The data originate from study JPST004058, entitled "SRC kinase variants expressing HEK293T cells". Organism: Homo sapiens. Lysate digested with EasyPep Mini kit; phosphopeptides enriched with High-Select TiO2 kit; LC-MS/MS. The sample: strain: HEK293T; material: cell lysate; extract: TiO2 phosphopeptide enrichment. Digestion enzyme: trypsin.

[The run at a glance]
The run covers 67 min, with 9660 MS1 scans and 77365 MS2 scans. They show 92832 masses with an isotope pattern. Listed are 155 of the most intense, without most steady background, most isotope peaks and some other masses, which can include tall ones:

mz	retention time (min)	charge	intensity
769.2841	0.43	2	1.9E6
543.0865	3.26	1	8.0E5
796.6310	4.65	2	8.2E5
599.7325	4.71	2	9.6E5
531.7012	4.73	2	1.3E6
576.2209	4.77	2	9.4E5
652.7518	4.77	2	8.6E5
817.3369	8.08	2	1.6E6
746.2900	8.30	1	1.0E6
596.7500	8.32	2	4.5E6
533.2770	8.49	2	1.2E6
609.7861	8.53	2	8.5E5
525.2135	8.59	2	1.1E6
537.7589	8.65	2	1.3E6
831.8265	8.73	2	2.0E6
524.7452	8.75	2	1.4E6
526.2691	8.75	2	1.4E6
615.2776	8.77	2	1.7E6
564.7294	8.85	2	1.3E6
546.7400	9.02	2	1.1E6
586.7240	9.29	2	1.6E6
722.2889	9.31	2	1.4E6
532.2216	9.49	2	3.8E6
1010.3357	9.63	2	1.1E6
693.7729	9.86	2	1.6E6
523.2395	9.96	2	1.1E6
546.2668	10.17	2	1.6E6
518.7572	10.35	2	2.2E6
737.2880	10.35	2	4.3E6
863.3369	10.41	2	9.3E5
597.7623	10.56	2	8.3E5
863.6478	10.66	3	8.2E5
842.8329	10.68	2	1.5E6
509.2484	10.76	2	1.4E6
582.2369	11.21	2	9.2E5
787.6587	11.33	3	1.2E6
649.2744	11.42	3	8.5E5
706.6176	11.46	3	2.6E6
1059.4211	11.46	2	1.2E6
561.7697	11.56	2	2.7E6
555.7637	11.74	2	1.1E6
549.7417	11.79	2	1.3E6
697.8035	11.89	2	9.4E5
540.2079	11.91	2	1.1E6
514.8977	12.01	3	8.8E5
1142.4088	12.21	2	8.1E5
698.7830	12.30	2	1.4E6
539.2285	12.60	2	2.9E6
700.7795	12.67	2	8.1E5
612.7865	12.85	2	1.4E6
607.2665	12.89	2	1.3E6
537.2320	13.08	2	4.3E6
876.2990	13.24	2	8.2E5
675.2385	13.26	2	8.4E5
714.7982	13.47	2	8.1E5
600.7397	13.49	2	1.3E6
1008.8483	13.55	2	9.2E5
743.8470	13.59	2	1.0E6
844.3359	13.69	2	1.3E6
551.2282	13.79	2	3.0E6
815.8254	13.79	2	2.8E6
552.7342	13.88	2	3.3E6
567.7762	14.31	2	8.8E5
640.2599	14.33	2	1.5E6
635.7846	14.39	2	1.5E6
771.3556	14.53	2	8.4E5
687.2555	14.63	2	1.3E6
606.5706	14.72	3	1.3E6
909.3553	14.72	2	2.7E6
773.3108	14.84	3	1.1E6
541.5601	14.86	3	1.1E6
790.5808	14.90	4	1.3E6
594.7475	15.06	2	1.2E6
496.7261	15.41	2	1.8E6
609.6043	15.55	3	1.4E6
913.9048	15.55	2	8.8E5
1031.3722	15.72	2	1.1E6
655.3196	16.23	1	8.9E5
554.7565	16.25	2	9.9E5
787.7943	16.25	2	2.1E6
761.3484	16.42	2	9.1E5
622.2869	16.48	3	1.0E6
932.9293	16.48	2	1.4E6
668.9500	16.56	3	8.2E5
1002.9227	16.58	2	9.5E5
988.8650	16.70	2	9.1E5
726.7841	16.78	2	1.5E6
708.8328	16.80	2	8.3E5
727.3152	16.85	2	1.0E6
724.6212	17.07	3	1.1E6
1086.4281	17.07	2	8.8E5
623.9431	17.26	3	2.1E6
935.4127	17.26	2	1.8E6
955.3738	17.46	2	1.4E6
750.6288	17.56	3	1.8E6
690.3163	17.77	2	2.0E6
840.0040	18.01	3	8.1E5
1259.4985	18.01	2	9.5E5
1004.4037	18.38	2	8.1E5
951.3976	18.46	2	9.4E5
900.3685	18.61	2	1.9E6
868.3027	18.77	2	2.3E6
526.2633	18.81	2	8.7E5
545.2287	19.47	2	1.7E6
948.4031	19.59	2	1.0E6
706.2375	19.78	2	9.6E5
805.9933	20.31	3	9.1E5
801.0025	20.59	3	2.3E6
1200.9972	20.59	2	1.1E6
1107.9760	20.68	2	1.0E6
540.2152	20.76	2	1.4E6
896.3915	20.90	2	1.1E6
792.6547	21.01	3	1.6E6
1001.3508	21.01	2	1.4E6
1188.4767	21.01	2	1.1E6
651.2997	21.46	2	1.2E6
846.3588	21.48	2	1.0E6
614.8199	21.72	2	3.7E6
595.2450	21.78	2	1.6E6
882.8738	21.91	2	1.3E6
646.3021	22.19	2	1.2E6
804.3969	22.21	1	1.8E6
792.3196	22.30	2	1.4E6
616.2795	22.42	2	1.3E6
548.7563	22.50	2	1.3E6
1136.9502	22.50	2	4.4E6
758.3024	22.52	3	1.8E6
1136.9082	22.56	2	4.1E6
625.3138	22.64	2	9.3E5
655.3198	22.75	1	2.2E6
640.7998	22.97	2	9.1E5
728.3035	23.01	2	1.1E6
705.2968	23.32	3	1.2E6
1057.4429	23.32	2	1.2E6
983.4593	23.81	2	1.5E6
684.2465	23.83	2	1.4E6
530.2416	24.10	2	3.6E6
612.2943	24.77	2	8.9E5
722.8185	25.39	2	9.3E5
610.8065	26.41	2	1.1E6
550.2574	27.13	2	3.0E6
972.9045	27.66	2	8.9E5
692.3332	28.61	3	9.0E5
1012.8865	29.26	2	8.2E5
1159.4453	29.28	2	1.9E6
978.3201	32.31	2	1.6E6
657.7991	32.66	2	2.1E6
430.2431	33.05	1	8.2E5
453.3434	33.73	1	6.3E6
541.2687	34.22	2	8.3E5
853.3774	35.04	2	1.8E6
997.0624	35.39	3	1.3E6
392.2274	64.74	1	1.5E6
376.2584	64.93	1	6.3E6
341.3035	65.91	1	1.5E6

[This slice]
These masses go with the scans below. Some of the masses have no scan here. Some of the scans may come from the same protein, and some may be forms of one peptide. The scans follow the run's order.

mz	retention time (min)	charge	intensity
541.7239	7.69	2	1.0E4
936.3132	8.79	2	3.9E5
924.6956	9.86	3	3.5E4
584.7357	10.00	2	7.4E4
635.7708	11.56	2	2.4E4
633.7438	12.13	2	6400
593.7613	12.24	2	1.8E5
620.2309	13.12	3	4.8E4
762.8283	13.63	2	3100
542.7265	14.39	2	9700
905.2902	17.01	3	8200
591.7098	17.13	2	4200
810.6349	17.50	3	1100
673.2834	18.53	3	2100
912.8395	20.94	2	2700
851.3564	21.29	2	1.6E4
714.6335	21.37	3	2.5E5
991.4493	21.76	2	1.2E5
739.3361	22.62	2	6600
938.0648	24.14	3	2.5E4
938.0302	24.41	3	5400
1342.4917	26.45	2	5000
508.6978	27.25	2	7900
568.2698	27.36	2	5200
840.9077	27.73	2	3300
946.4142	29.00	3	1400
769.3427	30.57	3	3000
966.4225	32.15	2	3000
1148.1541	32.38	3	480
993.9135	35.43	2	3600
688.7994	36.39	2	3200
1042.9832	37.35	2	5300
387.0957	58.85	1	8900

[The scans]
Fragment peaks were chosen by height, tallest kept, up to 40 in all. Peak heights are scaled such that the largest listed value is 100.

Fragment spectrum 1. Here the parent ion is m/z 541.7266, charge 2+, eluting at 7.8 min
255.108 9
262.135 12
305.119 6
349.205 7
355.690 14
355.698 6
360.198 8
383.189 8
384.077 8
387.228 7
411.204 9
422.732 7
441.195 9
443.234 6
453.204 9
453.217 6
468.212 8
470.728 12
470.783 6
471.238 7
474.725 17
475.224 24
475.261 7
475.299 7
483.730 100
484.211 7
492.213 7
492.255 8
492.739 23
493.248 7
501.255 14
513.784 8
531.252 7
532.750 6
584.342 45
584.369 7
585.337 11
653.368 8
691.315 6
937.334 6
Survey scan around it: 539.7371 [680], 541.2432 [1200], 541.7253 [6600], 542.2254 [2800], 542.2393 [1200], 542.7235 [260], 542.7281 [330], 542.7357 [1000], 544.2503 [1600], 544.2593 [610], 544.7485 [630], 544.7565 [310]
Annotated peaks:
mz,ion
262.135,y2
484.211,y8²⁺
492.739,parent-H3PO4²⁺
584.342,y5
653.368,y6-H3PO4
ID: DDTS(ph)PPKDK
Estimated confidence: 0.90

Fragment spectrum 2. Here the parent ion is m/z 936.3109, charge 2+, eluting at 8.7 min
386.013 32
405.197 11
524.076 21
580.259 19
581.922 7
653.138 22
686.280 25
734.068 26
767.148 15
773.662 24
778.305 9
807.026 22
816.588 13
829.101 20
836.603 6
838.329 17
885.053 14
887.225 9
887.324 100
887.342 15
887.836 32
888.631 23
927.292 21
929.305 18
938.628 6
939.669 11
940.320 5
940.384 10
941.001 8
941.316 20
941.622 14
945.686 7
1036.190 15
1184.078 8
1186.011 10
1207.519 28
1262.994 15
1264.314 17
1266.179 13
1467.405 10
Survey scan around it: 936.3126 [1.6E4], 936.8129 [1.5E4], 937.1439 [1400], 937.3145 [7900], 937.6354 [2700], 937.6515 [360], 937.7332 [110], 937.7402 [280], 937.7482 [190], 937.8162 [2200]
Annotated peaks:
mz,ion
405.197,y3
686.280,b6-H3PO4
778.305,y6
887.324,parent-H3PO4²⁺
927.292,parent-H2O²⁺
941.316,y7-H2O
1467.405,b11
ID: RSEDES(ph)ET(ph)EDEEEK
Estimated confidence: 0.45
Close rivals: RS(ph)EDESET(ph)EDEEEK (0.10); RS(ph)EDES(ph)ETEDEEEK (0.05)
The peaks do not settle the modification site.

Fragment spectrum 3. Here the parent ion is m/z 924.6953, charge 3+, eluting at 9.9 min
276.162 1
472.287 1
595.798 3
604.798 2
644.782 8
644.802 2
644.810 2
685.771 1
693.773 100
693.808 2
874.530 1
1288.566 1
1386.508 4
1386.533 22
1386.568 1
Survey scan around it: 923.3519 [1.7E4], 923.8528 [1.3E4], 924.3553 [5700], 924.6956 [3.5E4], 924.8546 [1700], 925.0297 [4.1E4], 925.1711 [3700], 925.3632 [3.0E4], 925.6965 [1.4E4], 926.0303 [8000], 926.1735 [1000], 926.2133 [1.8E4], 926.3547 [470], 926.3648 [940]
Annotated peaks: no ion series assigned
ID: none found

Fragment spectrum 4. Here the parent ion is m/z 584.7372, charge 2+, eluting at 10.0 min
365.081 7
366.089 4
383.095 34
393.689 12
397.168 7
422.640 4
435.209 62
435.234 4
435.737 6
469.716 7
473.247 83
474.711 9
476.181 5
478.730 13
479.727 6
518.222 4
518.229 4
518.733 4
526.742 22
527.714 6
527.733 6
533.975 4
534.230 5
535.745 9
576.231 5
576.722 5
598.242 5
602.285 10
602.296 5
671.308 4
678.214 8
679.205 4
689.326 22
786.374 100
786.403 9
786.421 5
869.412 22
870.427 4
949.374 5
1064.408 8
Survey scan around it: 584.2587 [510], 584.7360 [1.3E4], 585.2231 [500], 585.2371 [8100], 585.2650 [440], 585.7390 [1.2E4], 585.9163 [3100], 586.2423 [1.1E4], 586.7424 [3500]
Annotated peaks:
mz,ion
365.081,b3-H2O
383.095,b3
393.689,y8²⁺
435.209,y9-H3PO4²⁺
473.247,y5
478.730,y10-H3PO4²⁺
527.714,y10²⁺
535.745,parent-H3PO4²⁺
576.231,parent-NH3²⁺
598.242,b6-H3PO4
602.285,y6
671.308,y7-H2O
678.214,b6-H2O
679.205,b6-NH3
689.326,y7
786.374,y8
869.412,y9-H3PO4
949.374,y9-H2O
ID: NST(ph)PSEPGSGR
Estimated confidence: 0.98

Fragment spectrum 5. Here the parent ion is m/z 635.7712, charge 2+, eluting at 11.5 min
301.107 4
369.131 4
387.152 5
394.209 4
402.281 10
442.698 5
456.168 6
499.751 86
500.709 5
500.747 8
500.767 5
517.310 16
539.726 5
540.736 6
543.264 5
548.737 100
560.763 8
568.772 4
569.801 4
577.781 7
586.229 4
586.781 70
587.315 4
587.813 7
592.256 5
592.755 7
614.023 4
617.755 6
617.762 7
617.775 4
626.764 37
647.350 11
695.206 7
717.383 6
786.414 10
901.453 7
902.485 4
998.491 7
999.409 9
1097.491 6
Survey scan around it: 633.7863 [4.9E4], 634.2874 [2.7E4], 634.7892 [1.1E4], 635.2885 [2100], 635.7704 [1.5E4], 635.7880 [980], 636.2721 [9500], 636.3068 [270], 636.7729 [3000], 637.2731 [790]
Annotated peaks:
mz,ion
387.152,b4
402.281,y3
442.698,y7²⁺
456.168,b5-H3PO4
499.751,y9-H3PO4²⁺
517.310,y4
539.726,y9-H2O²⁺
543.264,y10-H3PO4²⁺
548.737,y9²⁺
586.781,parent-H3PO4²⁺
592.256,y10²⁺
592.755,y10²⁺+i
626.764,parent-H2O²⁺
717.383,y6
786.414,y7-H3PO4
901.453,y8-H3PO4
998.491,y9-H3PO4
999.409,y8
ID: SSPDS(ph)AEDVRK
Estimated confidence: 0.99

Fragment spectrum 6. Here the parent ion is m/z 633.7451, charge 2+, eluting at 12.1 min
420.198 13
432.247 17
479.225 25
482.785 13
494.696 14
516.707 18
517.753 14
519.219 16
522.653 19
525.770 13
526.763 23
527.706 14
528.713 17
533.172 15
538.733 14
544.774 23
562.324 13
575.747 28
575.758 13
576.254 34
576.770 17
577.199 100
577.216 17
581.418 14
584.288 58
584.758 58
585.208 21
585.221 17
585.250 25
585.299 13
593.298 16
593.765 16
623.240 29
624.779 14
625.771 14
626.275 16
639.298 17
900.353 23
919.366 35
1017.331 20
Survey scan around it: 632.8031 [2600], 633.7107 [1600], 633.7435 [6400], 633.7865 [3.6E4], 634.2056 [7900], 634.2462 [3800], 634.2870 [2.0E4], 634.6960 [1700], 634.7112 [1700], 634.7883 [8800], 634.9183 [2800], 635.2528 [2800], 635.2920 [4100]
Annotated peaks:
mz,ion
432.247,y4
577.199,y9²⁺
584.758,parent-H3PO4²⁺
ID: LHS(ph)YSS(ph)PSTK
Estimated confidence: 0.20
Close rivals: LHS(ph)Y(ph)SSPSTK (0.10); LHSYS(ph)S(ph)PSTK (0.10); LHSY(ph)SS(ph)PSTK (0.05)
The peaks do not settle the modification site.

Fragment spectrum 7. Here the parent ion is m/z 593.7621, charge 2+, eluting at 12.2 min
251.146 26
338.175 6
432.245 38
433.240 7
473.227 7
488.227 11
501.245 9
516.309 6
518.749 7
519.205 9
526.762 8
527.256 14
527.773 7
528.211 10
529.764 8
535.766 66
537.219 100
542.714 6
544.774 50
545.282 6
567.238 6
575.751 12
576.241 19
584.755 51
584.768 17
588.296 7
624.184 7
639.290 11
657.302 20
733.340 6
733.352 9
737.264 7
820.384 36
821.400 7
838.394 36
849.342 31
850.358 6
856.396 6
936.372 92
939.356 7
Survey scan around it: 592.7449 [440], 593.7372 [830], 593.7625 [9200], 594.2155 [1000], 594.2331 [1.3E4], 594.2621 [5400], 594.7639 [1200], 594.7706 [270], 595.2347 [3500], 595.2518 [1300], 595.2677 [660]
Annotated peaks:
mz,ion
432.245,y4
488.227,y9-H3PO4²⁺
501.245,b4
528.211,y9-H2O²⁺
537.219,y9²⁺
544.774,parent-H3PO4²⁺
584.755,parent-H2O²⁺
588.296,y6-H3PO4
657.302,b6-H3PO4
737.264,b6-H2O
838.394,y8-H3PO4
849.342,y7
936.372,y8
939.356,b8
ID: LHSYSS(ph)PSTK
Estimated confidence: 0.80
Close rivals: LHSYS(ph)SPSTK (0.20)
The peaks do not settle the modification site.

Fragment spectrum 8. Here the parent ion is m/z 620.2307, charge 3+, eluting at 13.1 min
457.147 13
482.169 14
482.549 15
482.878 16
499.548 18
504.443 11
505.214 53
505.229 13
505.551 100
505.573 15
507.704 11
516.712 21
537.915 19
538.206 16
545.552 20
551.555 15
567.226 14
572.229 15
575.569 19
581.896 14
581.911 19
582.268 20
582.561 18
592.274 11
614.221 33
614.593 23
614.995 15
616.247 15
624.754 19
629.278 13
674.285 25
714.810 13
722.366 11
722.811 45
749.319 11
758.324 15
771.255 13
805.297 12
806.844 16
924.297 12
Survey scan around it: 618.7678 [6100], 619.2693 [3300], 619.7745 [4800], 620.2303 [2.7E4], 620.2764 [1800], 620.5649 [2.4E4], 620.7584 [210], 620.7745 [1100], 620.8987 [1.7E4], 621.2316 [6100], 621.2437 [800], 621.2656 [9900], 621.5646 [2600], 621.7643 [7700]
Annotated peaks:
mz,ion
507.704,y9-H2O²⁺
516.712,y9²⁺
614.221,parent-H2O³⁺
624.754,y11²⁺
674.285,y12²⁺
722.811,y13²⁺
ID: C(cam)SS(ph)PVDTEC(cam)SHAEGSR
Estimated confidence: 0.70
Close rivals: C(cam)S(ph)SPVDTEC(cam)SHAEGSR (0.20)
The peaks do not settle the modification site.

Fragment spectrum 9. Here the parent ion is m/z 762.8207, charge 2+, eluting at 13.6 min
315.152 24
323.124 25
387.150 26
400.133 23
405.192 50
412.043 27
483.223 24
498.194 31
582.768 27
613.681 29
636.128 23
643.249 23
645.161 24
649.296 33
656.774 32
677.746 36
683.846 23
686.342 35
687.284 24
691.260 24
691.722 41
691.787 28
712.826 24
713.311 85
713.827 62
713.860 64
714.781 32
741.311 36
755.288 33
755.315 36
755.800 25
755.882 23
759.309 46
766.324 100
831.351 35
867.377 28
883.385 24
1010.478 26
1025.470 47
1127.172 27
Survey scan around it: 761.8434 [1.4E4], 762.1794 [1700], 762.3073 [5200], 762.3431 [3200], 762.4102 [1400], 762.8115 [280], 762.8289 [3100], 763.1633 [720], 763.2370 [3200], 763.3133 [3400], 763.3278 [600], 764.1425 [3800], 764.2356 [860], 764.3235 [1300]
Annotated peaks:
mz,ion
387.150,int AGEE
691.787,y14²⁺
713.827,parent-H3PO4²⁺
741.311,b8-H2O
759.309,b8
766.324,y8
867.377,y9
883.385,b10-H2O
ID: AAAGEEETAAAGS(ph)PGR
Estimated confidence: 0.60

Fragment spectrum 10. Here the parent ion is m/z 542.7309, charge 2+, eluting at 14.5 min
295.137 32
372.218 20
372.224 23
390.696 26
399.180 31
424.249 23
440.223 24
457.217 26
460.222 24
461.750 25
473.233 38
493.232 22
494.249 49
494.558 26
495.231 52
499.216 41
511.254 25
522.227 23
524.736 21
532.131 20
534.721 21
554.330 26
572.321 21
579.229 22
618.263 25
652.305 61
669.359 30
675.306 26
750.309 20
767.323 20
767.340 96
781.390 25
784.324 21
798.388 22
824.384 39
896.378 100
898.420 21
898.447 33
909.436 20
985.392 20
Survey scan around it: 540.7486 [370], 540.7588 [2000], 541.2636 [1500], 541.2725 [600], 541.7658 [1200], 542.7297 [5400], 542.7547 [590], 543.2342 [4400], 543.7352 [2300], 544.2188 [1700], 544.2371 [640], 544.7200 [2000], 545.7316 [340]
Annotated peaks:
mz,ion
372.224,y3
499.216,y8²⁺
554.330,y5-H3PO4
652.305,y5
669.359,y6-H3PO4
750.309,y6-NH3
767.340,y6
798.388,y7-H3PO4
896.378,y7
ID: STEDLS(ph)PQK
Estimated confidence: 0.99

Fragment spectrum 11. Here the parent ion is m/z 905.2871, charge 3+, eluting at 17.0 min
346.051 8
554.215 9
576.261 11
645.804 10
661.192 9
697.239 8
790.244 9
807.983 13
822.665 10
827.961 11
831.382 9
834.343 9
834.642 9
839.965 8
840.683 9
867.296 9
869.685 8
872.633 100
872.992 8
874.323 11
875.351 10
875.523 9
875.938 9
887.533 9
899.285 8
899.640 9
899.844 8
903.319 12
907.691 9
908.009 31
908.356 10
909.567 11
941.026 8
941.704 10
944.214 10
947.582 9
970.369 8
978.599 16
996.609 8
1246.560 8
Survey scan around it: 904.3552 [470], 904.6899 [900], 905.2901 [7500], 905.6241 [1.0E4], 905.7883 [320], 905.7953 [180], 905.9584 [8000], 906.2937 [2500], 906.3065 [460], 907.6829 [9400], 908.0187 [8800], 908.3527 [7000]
Annotated peaks: no ion series assigned
ID: unknown

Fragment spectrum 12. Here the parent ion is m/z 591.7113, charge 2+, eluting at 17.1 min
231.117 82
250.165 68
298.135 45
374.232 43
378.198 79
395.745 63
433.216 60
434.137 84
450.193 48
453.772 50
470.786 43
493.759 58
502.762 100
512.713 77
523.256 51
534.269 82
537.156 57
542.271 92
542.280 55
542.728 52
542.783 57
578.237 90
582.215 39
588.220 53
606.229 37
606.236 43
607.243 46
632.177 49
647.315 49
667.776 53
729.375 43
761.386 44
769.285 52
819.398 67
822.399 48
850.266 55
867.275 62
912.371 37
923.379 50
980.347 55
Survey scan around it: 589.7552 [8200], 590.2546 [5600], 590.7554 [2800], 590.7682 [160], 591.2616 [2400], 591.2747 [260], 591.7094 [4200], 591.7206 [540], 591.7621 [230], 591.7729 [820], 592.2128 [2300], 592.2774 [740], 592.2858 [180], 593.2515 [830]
Annotated peaks:
mz,ion
298.135,b3-H2O
434.137,y6²⁺
542.728,parent-H3PO4²⁺
606.229,y5-H3PO4
769.285,y6-H3PO4
867.275,y6
980.347,y7
ID: SDLYS(ph)SC(cam)DR
Estimated confidence: 0.50
Close rivals: SDLYSS(ph)C(cam)DR (0.35)
The peaks do not settle the modification site.

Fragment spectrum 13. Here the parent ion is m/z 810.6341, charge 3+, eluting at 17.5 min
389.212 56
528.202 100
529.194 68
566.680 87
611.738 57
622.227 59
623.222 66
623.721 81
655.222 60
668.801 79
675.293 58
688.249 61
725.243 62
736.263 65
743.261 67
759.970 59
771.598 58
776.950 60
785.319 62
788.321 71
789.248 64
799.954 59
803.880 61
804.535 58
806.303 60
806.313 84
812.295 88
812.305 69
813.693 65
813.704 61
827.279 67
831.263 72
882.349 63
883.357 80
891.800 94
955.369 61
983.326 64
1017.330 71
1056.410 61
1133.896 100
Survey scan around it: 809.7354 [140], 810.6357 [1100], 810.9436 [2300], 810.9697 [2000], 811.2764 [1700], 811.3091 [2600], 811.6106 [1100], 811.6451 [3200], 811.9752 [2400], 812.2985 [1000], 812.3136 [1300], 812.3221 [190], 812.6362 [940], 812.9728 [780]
Annotated peaks:
mz,ion
566.680,b9²⁺
623.222,b10²⁺
623.721,b10²⁺+i
882.349,y7
1017.330,b8
1056.410,y9
1133.896,b19-NH3²⁺
ID: KDEC(cam)S(ph)SETDLESSC(cam)EETESK
Estimated confidence: 0.40
Close rivals: KDEC(cam)SS(ph)ETDLESSC(cam)EETESK (0.40); KDEC(cam)SSET(ph)DLESSC(cam)EETESK (0.10)
The peaks do not settle the modification site.

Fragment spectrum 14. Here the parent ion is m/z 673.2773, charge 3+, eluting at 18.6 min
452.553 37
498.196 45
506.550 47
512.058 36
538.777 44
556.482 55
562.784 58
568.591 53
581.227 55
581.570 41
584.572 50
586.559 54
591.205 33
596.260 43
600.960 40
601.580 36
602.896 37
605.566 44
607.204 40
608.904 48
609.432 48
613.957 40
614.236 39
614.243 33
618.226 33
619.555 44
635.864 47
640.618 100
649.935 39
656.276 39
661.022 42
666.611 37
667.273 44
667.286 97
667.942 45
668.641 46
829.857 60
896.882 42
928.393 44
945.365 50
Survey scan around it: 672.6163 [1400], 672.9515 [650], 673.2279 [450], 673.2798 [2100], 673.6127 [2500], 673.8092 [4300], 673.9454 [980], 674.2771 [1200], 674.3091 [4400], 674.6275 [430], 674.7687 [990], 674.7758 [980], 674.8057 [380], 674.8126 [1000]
Annotated peaks: no ion series assigned
ID: not identified

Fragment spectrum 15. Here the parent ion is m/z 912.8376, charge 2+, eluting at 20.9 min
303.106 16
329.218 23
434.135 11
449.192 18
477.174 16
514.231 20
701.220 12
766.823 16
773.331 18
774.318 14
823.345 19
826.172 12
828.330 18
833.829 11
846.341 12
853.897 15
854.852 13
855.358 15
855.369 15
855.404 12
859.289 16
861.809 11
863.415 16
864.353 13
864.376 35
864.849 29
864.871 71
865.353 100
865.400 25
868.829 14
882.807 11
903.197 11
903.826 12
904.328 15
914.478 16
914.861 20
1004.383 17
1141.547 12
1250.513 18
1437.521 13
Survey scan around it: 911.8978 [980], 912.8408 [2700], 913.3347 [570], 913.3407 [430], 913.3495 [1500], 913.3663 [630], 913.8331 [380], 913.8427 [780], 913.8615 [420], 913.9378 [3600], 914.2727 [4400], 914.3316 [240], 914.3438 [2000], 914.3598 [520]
Annotated peaks:
mz,ion
303.106,b3
329.218,y3-H3PO4
477.174,b5
514.231,y4
773.331,y6
828.330,y15-H3PO4²⁺
903.826,parent-H2O²⁺
904.328,parent-NH3²⁺
1250.513,y11-H3PO4
ID: AAC(cam)SSSEEDDC(cam)VSLS(ph)K
Estimated confidence: 0.70
Close rivals: AAC(cam)SSSEEDDC(cam)VS(ph)LSK (0.20)
The peaks do not settle the modification site.

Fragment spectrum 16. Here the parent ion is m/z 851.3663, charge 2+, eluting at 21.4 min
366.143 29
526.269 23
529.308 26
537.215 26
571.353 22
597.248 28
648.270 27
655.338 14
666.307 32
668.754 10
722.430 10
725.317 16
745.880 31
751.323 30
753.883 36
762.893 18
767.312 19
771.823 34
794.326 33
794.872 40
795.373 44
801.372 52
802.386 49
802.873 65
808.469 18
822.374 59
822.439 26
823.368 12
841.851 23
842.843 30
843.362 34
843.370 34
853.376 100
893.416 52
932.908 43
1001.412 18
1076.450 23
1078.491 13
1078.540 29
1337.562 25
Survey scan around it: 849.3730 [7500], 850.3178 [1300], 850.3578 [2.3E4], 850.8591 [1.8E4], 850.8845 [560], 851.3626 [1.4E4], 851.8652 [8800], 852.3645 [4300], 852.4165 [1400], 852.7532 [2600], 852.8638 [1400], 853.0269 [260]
Annotated peaks:
mz,ion
526.269,b6-H3PO4
529.308,y5
537.215,b5
666.307,y13-H3PO4²⁺
802.386,parent-H3PO4²⁺
842.843,parent-NH3²⁺
1078.491,y10
ID: SGKS(ph)PSPSPTS(ph)PGSLR
Estimated confidence: 0.40
Close rivals: SGKS(ph)PSPS(ph)PTSPGSLR (0.15); SGKS(ph)PSPSPT(ph)SPGSLR (0.05); SGKSPS(ph)PSPTS(ph)PGSLR (0.05)
The peaks do not settle the modification site.

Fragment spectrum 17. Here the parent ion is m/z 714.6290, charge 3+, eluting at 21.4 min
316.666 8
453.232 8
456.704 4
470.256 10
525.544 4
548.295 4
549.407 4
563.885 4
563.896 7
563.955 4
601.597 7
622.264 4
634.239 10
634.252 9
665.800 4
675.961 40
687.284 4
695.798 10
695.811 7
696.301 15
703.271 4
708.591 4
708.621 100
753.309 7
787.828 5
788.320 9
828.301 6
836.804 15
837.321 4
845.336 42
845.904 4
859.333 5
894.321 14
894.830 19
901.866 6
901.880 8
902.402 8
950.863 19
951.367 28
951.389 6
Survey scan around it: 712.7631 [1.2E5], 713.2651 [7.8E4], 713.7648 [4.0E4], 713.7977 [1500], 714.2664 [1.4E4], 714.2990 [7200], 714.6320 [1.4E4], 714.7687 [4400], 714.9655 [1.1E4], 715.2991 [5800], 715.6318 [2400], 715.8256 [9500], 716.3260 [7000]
Annotated peaks:
mz,ion
453.232,b4-NH3
470.256,b4
622.264,y10-H2O²⁺
687.284,y11-NH3²⁺
695.798,y11²⁺
696.301,y11²⁺+i
708.621,parent-H2O³⁺
753.309,y12²⁺
787.828,y13-H3PO4²⁺
828.301,y13-NH3²⁺
836.804,y13²⁺
845.336,y14-H3PO4²⁺
894.321,y14²⁺
894.830,y14²⁺+i
901.880,y15-H3PO4²⁺
950.863,y15²⁺
951.367,y15²⁺+i
ID: QLLDS(ph)DEEQEEDEGRNR
Estimated confidence: 0.90

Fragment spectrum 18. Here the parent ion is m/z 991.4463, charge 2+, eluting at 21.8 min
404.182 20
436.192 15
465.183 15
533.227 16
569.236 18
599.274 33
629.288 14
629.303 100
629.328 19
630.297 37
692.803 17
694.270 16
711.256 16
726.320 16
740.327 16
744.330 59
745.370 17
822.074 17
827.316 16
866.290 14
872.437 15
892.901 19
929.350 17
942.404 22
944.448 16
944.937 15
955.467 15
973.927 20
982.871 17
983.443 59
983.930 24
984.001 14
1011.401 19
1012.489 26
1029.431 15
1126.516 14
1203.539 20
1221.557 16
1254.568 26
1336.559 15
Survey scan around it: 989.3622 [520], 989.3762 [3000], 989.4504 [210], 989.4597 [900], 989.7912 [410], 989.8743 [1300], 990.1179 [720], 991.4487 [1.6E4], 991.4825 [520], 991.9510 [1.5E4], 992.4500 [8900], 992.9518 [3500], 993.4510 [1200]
Annotated peaks:
mz,ion
599.274,b5
629.303,y5
726.320,y6-H2O
744.330,y6
1011.401,b9-NH3
1126.516,y10
1254.568,y11
1336.559,b12-NH3
ID: ELNNQEQN(deam)GPIDPENNR
Estimated confidence: 0.40

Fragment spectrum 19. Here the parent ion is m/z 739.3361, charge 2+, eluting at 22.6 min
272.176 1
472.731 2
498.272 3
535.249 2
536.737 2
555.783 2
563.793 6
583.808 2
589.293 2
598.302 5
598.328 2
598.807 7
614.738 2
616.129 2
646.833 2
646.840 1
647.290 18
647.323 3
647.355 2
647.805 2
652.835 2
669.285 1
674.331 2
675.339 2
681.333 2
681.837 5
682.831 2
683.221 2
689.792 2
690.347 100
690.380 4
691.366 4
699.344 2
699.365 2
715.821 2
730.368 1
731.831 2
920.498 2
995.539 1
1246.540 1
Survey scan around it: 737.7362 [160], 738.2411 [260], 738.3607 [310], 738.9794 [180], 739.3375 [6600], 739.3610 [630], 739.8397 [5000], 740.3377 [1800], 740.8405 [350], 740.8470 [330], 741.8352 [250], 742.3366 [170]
Annotated peaks:
mz,ion
498.272,y8²⁺
563.793,y9²⁺
598.302,y10-H3PO4²⁺
598.807,y10-H3PO4²⁺+i
646.833,y11-H3PO4²⁺
647.290,y10²⁺
690.347,parent-H3PO4²⁺
995.539,y8
ID: SPS(ph)MPENLNRPR
Estimated confidence: 0.90

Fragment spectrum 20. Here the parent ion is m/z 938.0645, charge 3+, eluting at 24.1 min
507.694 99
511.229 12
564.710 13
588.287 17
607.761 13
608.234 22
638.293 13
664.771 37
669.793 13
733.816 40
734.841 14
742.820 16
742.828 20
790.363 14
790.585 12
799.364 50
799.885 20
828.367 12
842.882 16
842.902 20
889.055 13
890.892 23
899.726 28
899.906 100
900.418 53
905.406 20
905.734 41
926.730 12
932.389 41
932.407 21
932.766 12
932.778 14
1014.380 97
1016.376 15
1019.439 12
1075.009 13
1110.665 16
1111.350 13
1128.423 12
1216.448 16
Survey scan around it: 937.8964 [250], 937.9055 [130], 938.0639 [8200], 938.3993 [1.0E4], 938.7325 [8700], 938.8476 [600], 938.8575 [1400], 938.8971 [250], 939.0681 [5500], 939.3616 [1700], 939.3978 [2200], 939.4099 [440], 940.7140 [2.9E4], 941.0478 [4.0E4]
Annotated peaks:
mz,ion
507.694,y8²⁺
564.710,y9²⁺
588.287,b5
608.234,y10²⁺
664.771,y11²⁺
669.793,b13-NH3²⁺
733.816,b14-H2O²⁺
742.820,b14²⁺
790.363,b15-H2O²⁺
799.364,b15²⁺
842.882,b16²⁺
890.892,b17-H2O²⁺
899.906,b17²⁺
905.406,parent-H3PO4³⁺
905.734,parent-H3PO4³⁺+i
932.389,parent-NH3³⁺
1014.380,y8
1128.423,y9
ID: RGPNYTSGYGTNSELSNPSETES(ph)ER
Estimated confidence: 0.25
Close rivals: RGPNYTSGYGTNSELSNPSET(ph)ESER (0.25); RGPNYTSGYGTNSELSNPS(ph)ETESER (0.10)
The peaks do not settle the modification site.

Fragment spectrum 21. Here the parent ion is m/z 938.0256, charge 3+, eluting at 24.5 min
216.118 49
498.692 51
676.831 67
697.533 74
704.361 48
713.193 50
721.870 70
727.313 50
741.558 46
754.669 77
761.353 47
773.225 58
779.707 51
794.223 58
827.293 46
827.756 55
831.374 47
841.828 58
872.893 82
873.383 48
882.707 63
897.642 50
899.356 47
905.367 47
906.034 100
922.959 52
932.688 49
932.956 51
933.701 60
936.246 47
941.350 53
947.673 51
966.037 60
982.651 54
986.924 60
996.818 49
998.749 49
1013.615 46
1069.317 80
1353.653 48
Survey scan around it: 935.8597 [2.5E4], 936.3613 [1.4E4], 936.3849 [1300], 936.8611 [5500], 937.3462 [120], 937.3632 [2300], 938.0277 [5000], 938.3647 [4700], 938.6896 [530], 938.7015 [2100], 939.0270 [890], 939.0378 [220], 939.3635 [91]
Annotated peaks:
mz,ion
676.831,b12²⁺
779.707,y12-NH3²⁺
905.367,parent-H3PO4³⁺
1069.317,y8
ID: KQQHVISTEEGDMMETNS(ph)T(ph)DDEK
Estimated confidence: 0.25
Close rivals: KQQHVISTEEGDMMET(ph)NS(ph)TDDEK (0.20); KQQHVISTEEGDMMET(ph)NST(ph)DDEK (0.15)
The peaks do not settle the modification site.

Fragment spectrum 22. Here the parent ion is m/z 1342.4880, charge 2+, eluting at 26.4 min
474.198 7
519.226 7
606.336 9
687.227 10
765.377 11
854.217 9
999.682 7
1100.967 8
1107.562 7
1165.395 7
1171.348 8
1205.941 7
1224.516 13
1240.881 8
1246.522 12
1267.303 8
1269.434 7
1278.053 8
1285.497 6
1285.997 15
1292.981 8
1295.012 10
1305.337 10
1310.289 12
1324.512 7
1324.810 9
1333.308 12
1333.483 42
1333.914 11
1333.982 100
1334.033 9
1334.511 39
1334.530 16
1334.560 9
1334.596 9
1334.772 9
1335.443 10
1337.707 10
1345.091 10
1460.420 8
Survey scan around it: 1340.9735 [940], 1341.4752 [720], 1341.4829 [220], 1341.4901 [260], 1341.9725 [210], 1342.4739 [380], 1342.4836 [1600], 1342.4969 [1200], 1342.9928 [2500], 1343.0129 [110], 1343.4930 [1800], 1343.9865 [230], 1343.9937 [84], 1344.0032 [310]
Annotated peaks:
mz,ion
606.336,b5
687.227,y5
854.217,y6
1205.941,y20-NH3²⁺
1269.434,b21²⁺
1333.483,parent-H2O²⁺
1333.982,parent-NH3²⁺
1460.420,y11
ID: QQHVISTEEGDMMETNS(ph)T(ph)DDEK
Estimated confidence: 0.20
Close rivals: QQHVIS(ph)TEEGDMMETNS(ph)TDDEK (0.10); QQHVIS(ph)TEEGDMMETNST(ph)DDEK (0.05); QQHVISTEEGDMMET(ph)NS(ph)TDDEK (0.05)
The peaks do not settle the modification site.

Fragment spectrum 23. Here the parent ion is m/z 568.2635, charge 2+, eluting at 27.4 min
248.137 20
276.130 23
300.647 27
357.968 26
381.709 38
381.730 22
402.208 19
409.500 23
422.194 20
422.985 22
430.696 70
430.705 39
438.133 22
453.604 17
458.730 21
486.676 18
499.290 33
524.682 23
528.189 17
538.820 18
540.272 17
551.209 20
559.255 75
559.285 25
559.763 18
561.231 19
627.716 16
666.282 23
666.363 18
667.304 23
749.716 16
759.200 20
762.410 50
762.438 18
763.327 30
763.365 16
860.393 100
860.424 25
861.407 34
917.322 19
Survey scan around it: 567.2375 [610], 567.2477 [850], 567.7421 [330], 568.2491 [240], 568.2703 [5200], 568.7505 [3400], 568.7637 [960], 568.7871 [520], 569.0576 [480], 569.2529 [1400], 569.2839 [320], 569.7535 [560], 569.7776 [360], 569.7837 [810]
Annotated peaks:
mz,ion
248.137,a2
276.130,b2
381.709,y8-H3PO4²⁺
422.194,y8-NH3²⁺
430.696,y8²⁺
499.290,y5
559.255,parent-H2O²⁺
666.282,y6
762.410,y8-H3PO4
763.327,y7
860.393,y8
ID: QFPPS(ph)PSAPK
Estimated confidence: 0.85

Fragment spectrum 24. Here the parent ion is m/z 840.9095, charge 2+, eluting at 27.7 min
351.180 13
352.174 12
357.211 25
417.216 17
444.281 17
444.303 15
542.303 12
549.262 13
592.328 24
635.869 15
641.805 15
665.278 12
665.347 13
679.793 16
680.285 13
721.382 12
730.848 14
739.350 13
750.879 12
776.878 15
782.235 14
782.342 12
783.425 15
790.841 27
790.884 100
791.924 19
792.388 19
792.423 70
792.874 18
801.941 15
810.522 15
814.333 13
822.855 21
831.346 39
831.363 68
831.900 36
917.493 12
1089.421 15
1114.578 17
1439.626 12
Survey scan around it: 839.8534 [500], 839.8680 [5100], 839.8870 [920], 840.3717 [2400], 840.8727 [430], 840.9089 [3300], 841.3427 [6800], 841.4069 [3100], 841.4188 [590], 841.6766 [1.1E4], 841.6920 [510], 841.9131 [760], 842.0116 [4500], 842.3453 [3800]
Annotated peaks:
mz,ion
357.211,b3
444.281,y4
791.924,parent-H3PO4²⁺
831.900,parent-H2O²⁺
1439.626,y13
ID: KIDPSSS(ph)LEAEPLSK
Estimated confidence: 0.25
Close rivals: KIDPS(ph)SSLEAEPLSK (0.20); KIDPSS(ph)SLEAEPLSK (0.15)
The peaks do not settle the modification site.

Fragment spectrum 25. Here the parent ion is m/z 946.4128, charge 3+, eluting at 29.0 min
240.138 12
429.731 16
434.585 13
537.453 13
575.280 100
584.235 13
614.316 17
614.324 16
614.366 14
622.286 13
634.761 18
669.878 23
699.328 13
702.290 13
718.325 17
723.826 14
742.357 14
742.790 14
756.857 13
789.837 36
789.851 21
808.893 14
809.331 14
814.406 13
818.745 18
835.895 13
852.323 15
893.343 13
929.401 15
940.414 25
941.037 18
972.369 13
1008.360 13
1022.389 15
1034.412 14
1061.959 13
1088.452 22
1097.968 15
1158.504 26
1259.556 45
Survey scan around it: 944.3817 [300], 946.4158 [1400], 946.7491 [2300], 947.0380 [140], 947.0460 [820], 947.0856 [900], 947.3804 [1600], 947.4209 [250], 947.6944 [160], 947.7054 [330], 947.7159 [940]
Annotated peaks:
mz,ion
575.280,y5
584.235,y11²⁺
634.761,y12²⁺
789.837,y16²⁺
814.406,y8
929.401,b8
940.414,parent-H2O³⁺
1158.504,b11
1259.556,b12
ID: SIVEC(cam)QPDASATPGVGTADS(ph)PAAPTDSR
Estimated confidence: 0.85

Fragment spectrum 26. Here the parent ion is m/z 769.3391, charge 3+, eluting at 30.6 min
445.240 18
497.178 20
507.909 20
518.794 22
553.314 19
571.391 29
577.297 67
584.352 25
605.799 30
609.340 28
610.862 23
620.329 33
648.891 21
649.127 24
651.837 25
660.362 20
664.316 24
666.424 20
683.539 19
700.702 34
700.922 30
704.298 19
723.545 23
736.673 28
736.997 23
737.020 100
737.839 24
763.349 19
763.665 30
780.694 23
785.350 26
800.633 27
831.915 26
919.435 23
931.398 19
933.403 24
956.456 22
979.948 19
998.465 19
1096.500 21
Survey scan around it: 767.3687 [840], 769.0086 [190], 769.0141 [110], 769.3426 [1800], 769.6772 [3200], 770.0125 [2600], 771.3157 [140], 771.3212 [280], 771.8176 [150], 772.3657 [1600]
Annotated peaks:
mz,ion
445.240,y4
577.297,y11²⁺
605.799,y12²⁺
736.673,parent-H3PO4³⁺
763.349,parent-H2O³⁺
763.665,parent-NH3³⁺
831.915,y16²⁺
931.398,b17²⁺
ID: (pyro)-QLS(ph)HDHESVGPPSLDAQPNSK
Estimated confidence: 0.35
Close rivals: (pyro)-QLSHDHES(ph)VGPPSLDAQPNSK (0.20); (pyro)-QLSHDHESVGPPS(ph)LDAQPNSK (0.05)
The peaks do not settle the modification site.

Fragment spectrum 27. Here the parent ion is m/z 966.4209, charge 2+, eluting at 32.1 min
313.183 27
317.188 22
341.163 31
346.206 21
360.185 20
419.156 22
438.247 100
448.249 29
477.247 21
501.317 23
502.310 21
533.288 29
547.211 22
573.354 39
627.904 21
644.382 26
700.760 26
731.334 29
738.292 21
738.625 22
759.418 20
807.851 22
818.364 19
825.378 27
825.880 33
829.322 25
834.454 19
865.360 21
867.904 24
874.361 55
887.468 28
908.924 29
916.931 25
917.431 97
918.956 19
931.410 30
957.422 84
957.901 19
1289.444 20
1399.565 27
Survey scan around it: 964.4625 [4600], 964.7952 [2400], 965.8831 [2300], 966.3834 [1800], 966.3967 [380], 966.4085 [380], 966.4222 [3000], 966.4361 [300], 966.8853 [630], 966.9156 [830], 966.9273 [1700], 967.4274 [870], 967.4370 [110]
Annotated peaks:
mz,ion
313.183,b3
317.188,y3
501.317,y5
731.334,b7-H2O
818.364,b8-H3PO4
825.378,y16-H3PO4²⁺
825.880,y16-H3PO4²⁺+i
865.360,y16-H2O²⁺
874.361,y16²⁺
887.468,y9
917.431,parent-H3PO4²⁺
957.422,parent-H2O²⁺
957.901,parent-NH3²⁺
1289.444,b11
1399.565,y13
ID: ALQYGSES(ph)EEDAALAAAR
Estimated confidence: 0.50
Close rivals: ALQYGS(ph)ESEEDAALAAAR (0.40)
The peaks do not settle the modification site.

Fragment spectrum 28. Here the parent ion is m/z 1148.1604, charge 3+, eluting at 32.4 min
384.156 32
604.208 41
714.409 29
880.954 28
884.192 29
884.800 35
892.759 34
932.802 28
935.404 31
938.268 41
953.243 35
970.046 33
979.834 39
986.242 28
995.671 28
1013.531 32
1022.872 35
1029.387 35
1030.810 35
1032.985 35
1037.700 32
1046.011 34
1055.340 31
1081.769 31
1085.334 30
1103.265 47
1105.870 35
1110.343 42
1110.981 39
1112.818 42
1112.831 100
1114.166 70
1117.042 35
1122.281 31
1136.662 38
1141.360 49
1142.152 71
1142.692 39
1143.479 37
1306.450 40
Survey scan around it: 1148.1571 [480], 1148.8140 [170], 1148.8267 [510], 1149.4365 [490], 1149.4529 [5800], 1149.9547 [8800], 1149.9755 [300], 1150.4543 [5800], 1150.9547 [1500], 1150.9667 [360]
Annotated peaks: no ion series assigned
ID: unknown

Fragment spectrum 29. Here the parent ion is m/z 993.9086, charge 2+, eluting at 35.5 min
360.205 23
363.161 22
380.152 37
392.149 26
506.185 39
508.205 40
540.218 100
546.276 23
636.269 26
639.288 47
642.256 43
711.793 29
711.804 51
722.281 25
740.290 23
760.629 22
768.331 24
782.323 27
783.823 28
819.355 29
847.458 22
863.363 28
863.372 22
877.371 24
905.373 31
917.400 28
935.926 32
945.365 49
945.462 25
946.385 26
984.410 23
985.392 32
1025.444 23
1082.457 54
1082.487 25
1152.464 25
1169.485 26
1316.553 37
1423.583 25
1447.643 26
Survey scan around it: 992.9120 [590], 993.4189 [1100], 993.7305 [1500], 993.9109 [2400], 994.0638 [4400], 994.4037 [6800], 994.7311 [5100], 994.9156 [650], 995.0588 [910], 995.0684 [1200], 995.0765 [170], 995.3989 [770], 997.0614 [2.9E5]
Annotated peaks:
mz,ion
508.205,b5
540.218,y4
639.288,y5
768.331,y6
783.823,y13²⁺
819.355,y14²⁺
877.371,a8
905.373,b8
985.392,parent-NH3²⁺
1025.444,y8
1082.457,y9
1152.464,y10-NH3
1169.485,y10
1316.553,y11
ID: DFSASYFSGEQEVTPS(ph)R
Estimated confidence: 0.85
Close rivals: DFSASYFSGEQEVT(ph)PSR (0.15)
The peaks do not settle the modification site.

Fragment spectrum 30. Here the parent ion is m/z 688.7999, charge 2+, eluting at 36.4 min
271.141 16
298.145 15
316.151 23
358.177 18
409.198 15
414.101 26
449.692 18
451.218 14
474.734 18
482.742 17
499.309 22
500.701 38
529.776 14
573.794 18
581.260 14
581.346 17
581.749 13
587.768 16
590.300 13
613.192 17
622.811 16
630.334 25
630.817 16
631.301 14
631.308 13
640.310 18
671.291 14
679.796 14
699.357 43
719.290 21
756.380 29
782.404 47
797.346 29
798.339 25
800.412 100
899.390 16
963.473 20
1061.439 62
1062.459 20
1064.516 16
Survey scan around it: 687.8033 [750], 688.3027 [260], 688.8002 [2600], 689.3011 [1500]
Annotated peaks:
mz,ion
316.151,b3
449.692,y7²⁺
587.768,y9²⁺
630.334,y5
679.796,parent-H2O²⁺
699.357,y6-H3PO4
797.346,y6
800.412,y7-H3PO4
963.473,y8-H3PO4
1061.439,y8
ID: DSLYTS(ph)MPNLR
Estimated confidence: 0.99

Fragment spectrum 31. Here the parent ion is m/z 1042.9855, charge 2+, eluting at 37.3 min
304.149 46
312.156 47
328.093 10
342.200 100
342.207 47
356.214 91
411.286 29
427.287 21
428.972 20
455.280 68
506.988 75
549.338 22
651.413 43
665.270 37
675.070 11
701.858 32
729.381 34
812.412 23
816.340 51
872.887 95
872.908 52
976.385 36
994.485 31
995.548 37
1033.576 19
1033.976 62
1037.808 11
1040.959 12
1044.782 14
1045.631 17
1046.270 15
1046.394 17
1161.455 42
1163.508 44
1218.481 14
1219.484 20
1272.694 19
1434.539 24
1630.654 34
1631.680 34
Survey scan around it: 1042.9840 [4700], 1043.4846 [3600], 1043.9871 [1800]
Annotated peaks:
mz,ion
312.156,int PVD
342.200,b3
455.280,b4
651.413,b6
976.385,y9
995.548,b10
1033.976,parent-H2O²⁺
1161.455,y12
1218.481,y13
1219.484,y13+i
1434.539,y15
1630.654,y17
ID: IEVLPVDTGAGGY(ph)SGNSGSPK
Estimated confidence: 0.75
Close rivals: IEVLPVDTGAGGYSGNSGS(ph)PK (0.10)
The peaks do not settle the modification site.

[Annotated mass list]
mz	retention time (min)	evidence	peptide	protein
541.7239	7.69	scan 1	DDTS(ph)PPKDK	ARHGAP21
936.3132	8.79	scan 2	RSEDES(ph)ET(ph)EDEEEK (only a guess)	MCM3, if the peptide is right
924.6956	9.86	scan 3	unknown	-
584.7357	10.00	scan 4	NST(ph)PSEPGSGR	HDGF
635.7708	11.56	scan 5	SSPDS(ph)AEDVRK	AHSG of Bos taurus, a contaminant
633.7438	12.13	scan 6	LHS(ph)YSS(ph)PSTK (only a guess)	RBM15, if the peptide is right
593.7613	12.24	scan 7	LHSYSS(ph)PSTK (site uncertain)	RBM15
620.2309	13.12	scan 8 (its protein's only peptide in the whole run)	C(cam)SS(ph)PVDTEC(cam)SHAEGSR (site uncertain)	PPP6R2 (rests on one peptide)
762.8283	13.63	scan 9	AAAGEEETAAAGS(ph)PGR (uncertain)	CREBZF, if the peptide is right
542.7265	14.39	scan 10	STEDLS(ph)PQK	ERBIN
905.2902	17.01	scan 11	unknown	-
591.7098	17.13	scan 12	SDLYS(ph)SC(cam)DR (site uncertain)	RBMXL1
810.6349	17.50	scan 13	KDEC(cam)S(ph)SETDLESSC(cam)EETESK (site uncertain)	RLF
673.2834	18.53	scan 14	unknown	-
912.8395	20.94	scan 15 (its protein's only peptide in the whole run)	AAC(cam)SSSEEDDC(cam)VSLS(ph)K (site uncertain)	MTFR1L (rests on one peptide)
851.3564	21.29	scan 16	SGKS(ph)PSPSPTS(ph)PGSLR (only a guess)	DCLK1, if the peptide is right
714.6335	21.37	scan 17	QLLDS(ph)DEEQEEDEGRNR	TIMELESS
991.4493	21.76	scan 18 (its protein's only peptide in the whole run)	ELNNQEQN(deam)GPIDPENNR (only a guess)	SMG6, if the peptide is right (rests on one peptide)
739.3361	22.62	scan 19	SPS(ph)MPENLNRPR	CDC25C
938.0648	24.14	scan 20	RGPNYTSGYGTNSELSNPSETES(ph)ER (only a guess)	FXR1, if the peptide is right
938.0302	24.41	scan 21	KQQHVISTEEGDMMETNS(ph)T(ph)DDEK (only a guess)	SAP130, if the peptide is right
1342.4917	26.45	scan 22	QQHVISTEEGDMMETNS(ph)T(ph)DDEK (only a guess)	SAP130, if the peptide is right
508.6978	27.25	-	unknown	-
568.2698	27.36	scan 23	QFPPS(ph)PSAPK	PEX14
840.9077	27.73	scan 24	KIDPSSS(ph)LEAEPLSK (only a guess)	TICRR, if the peptide is right
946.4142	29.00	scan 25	SIVEC(cam)QPDASATPGVGTADS(ph)PAAPTDSR	TICRR
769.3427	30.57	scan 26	(pyro)-QLS(ph)HDHESVGPPSLDAQPNSK (only a guess)	ARHGAP21, if the peptide is right
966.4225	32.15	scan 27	ALQYGSES(ph)EEDAALAAAR (site uncertain)	PBRM1
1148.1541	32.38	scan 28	unknown	-
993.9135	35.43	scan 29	DFSASYFSGEQEVTPS(ph)R (site uncertain)	CENPF
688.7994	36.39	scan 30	DSLYTS(ph)MPNLR	ADGRL2
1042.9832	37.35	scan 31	IEVLPVDTGAGGY(ph)SGNSGSPK (site uncertain)	USP6NL
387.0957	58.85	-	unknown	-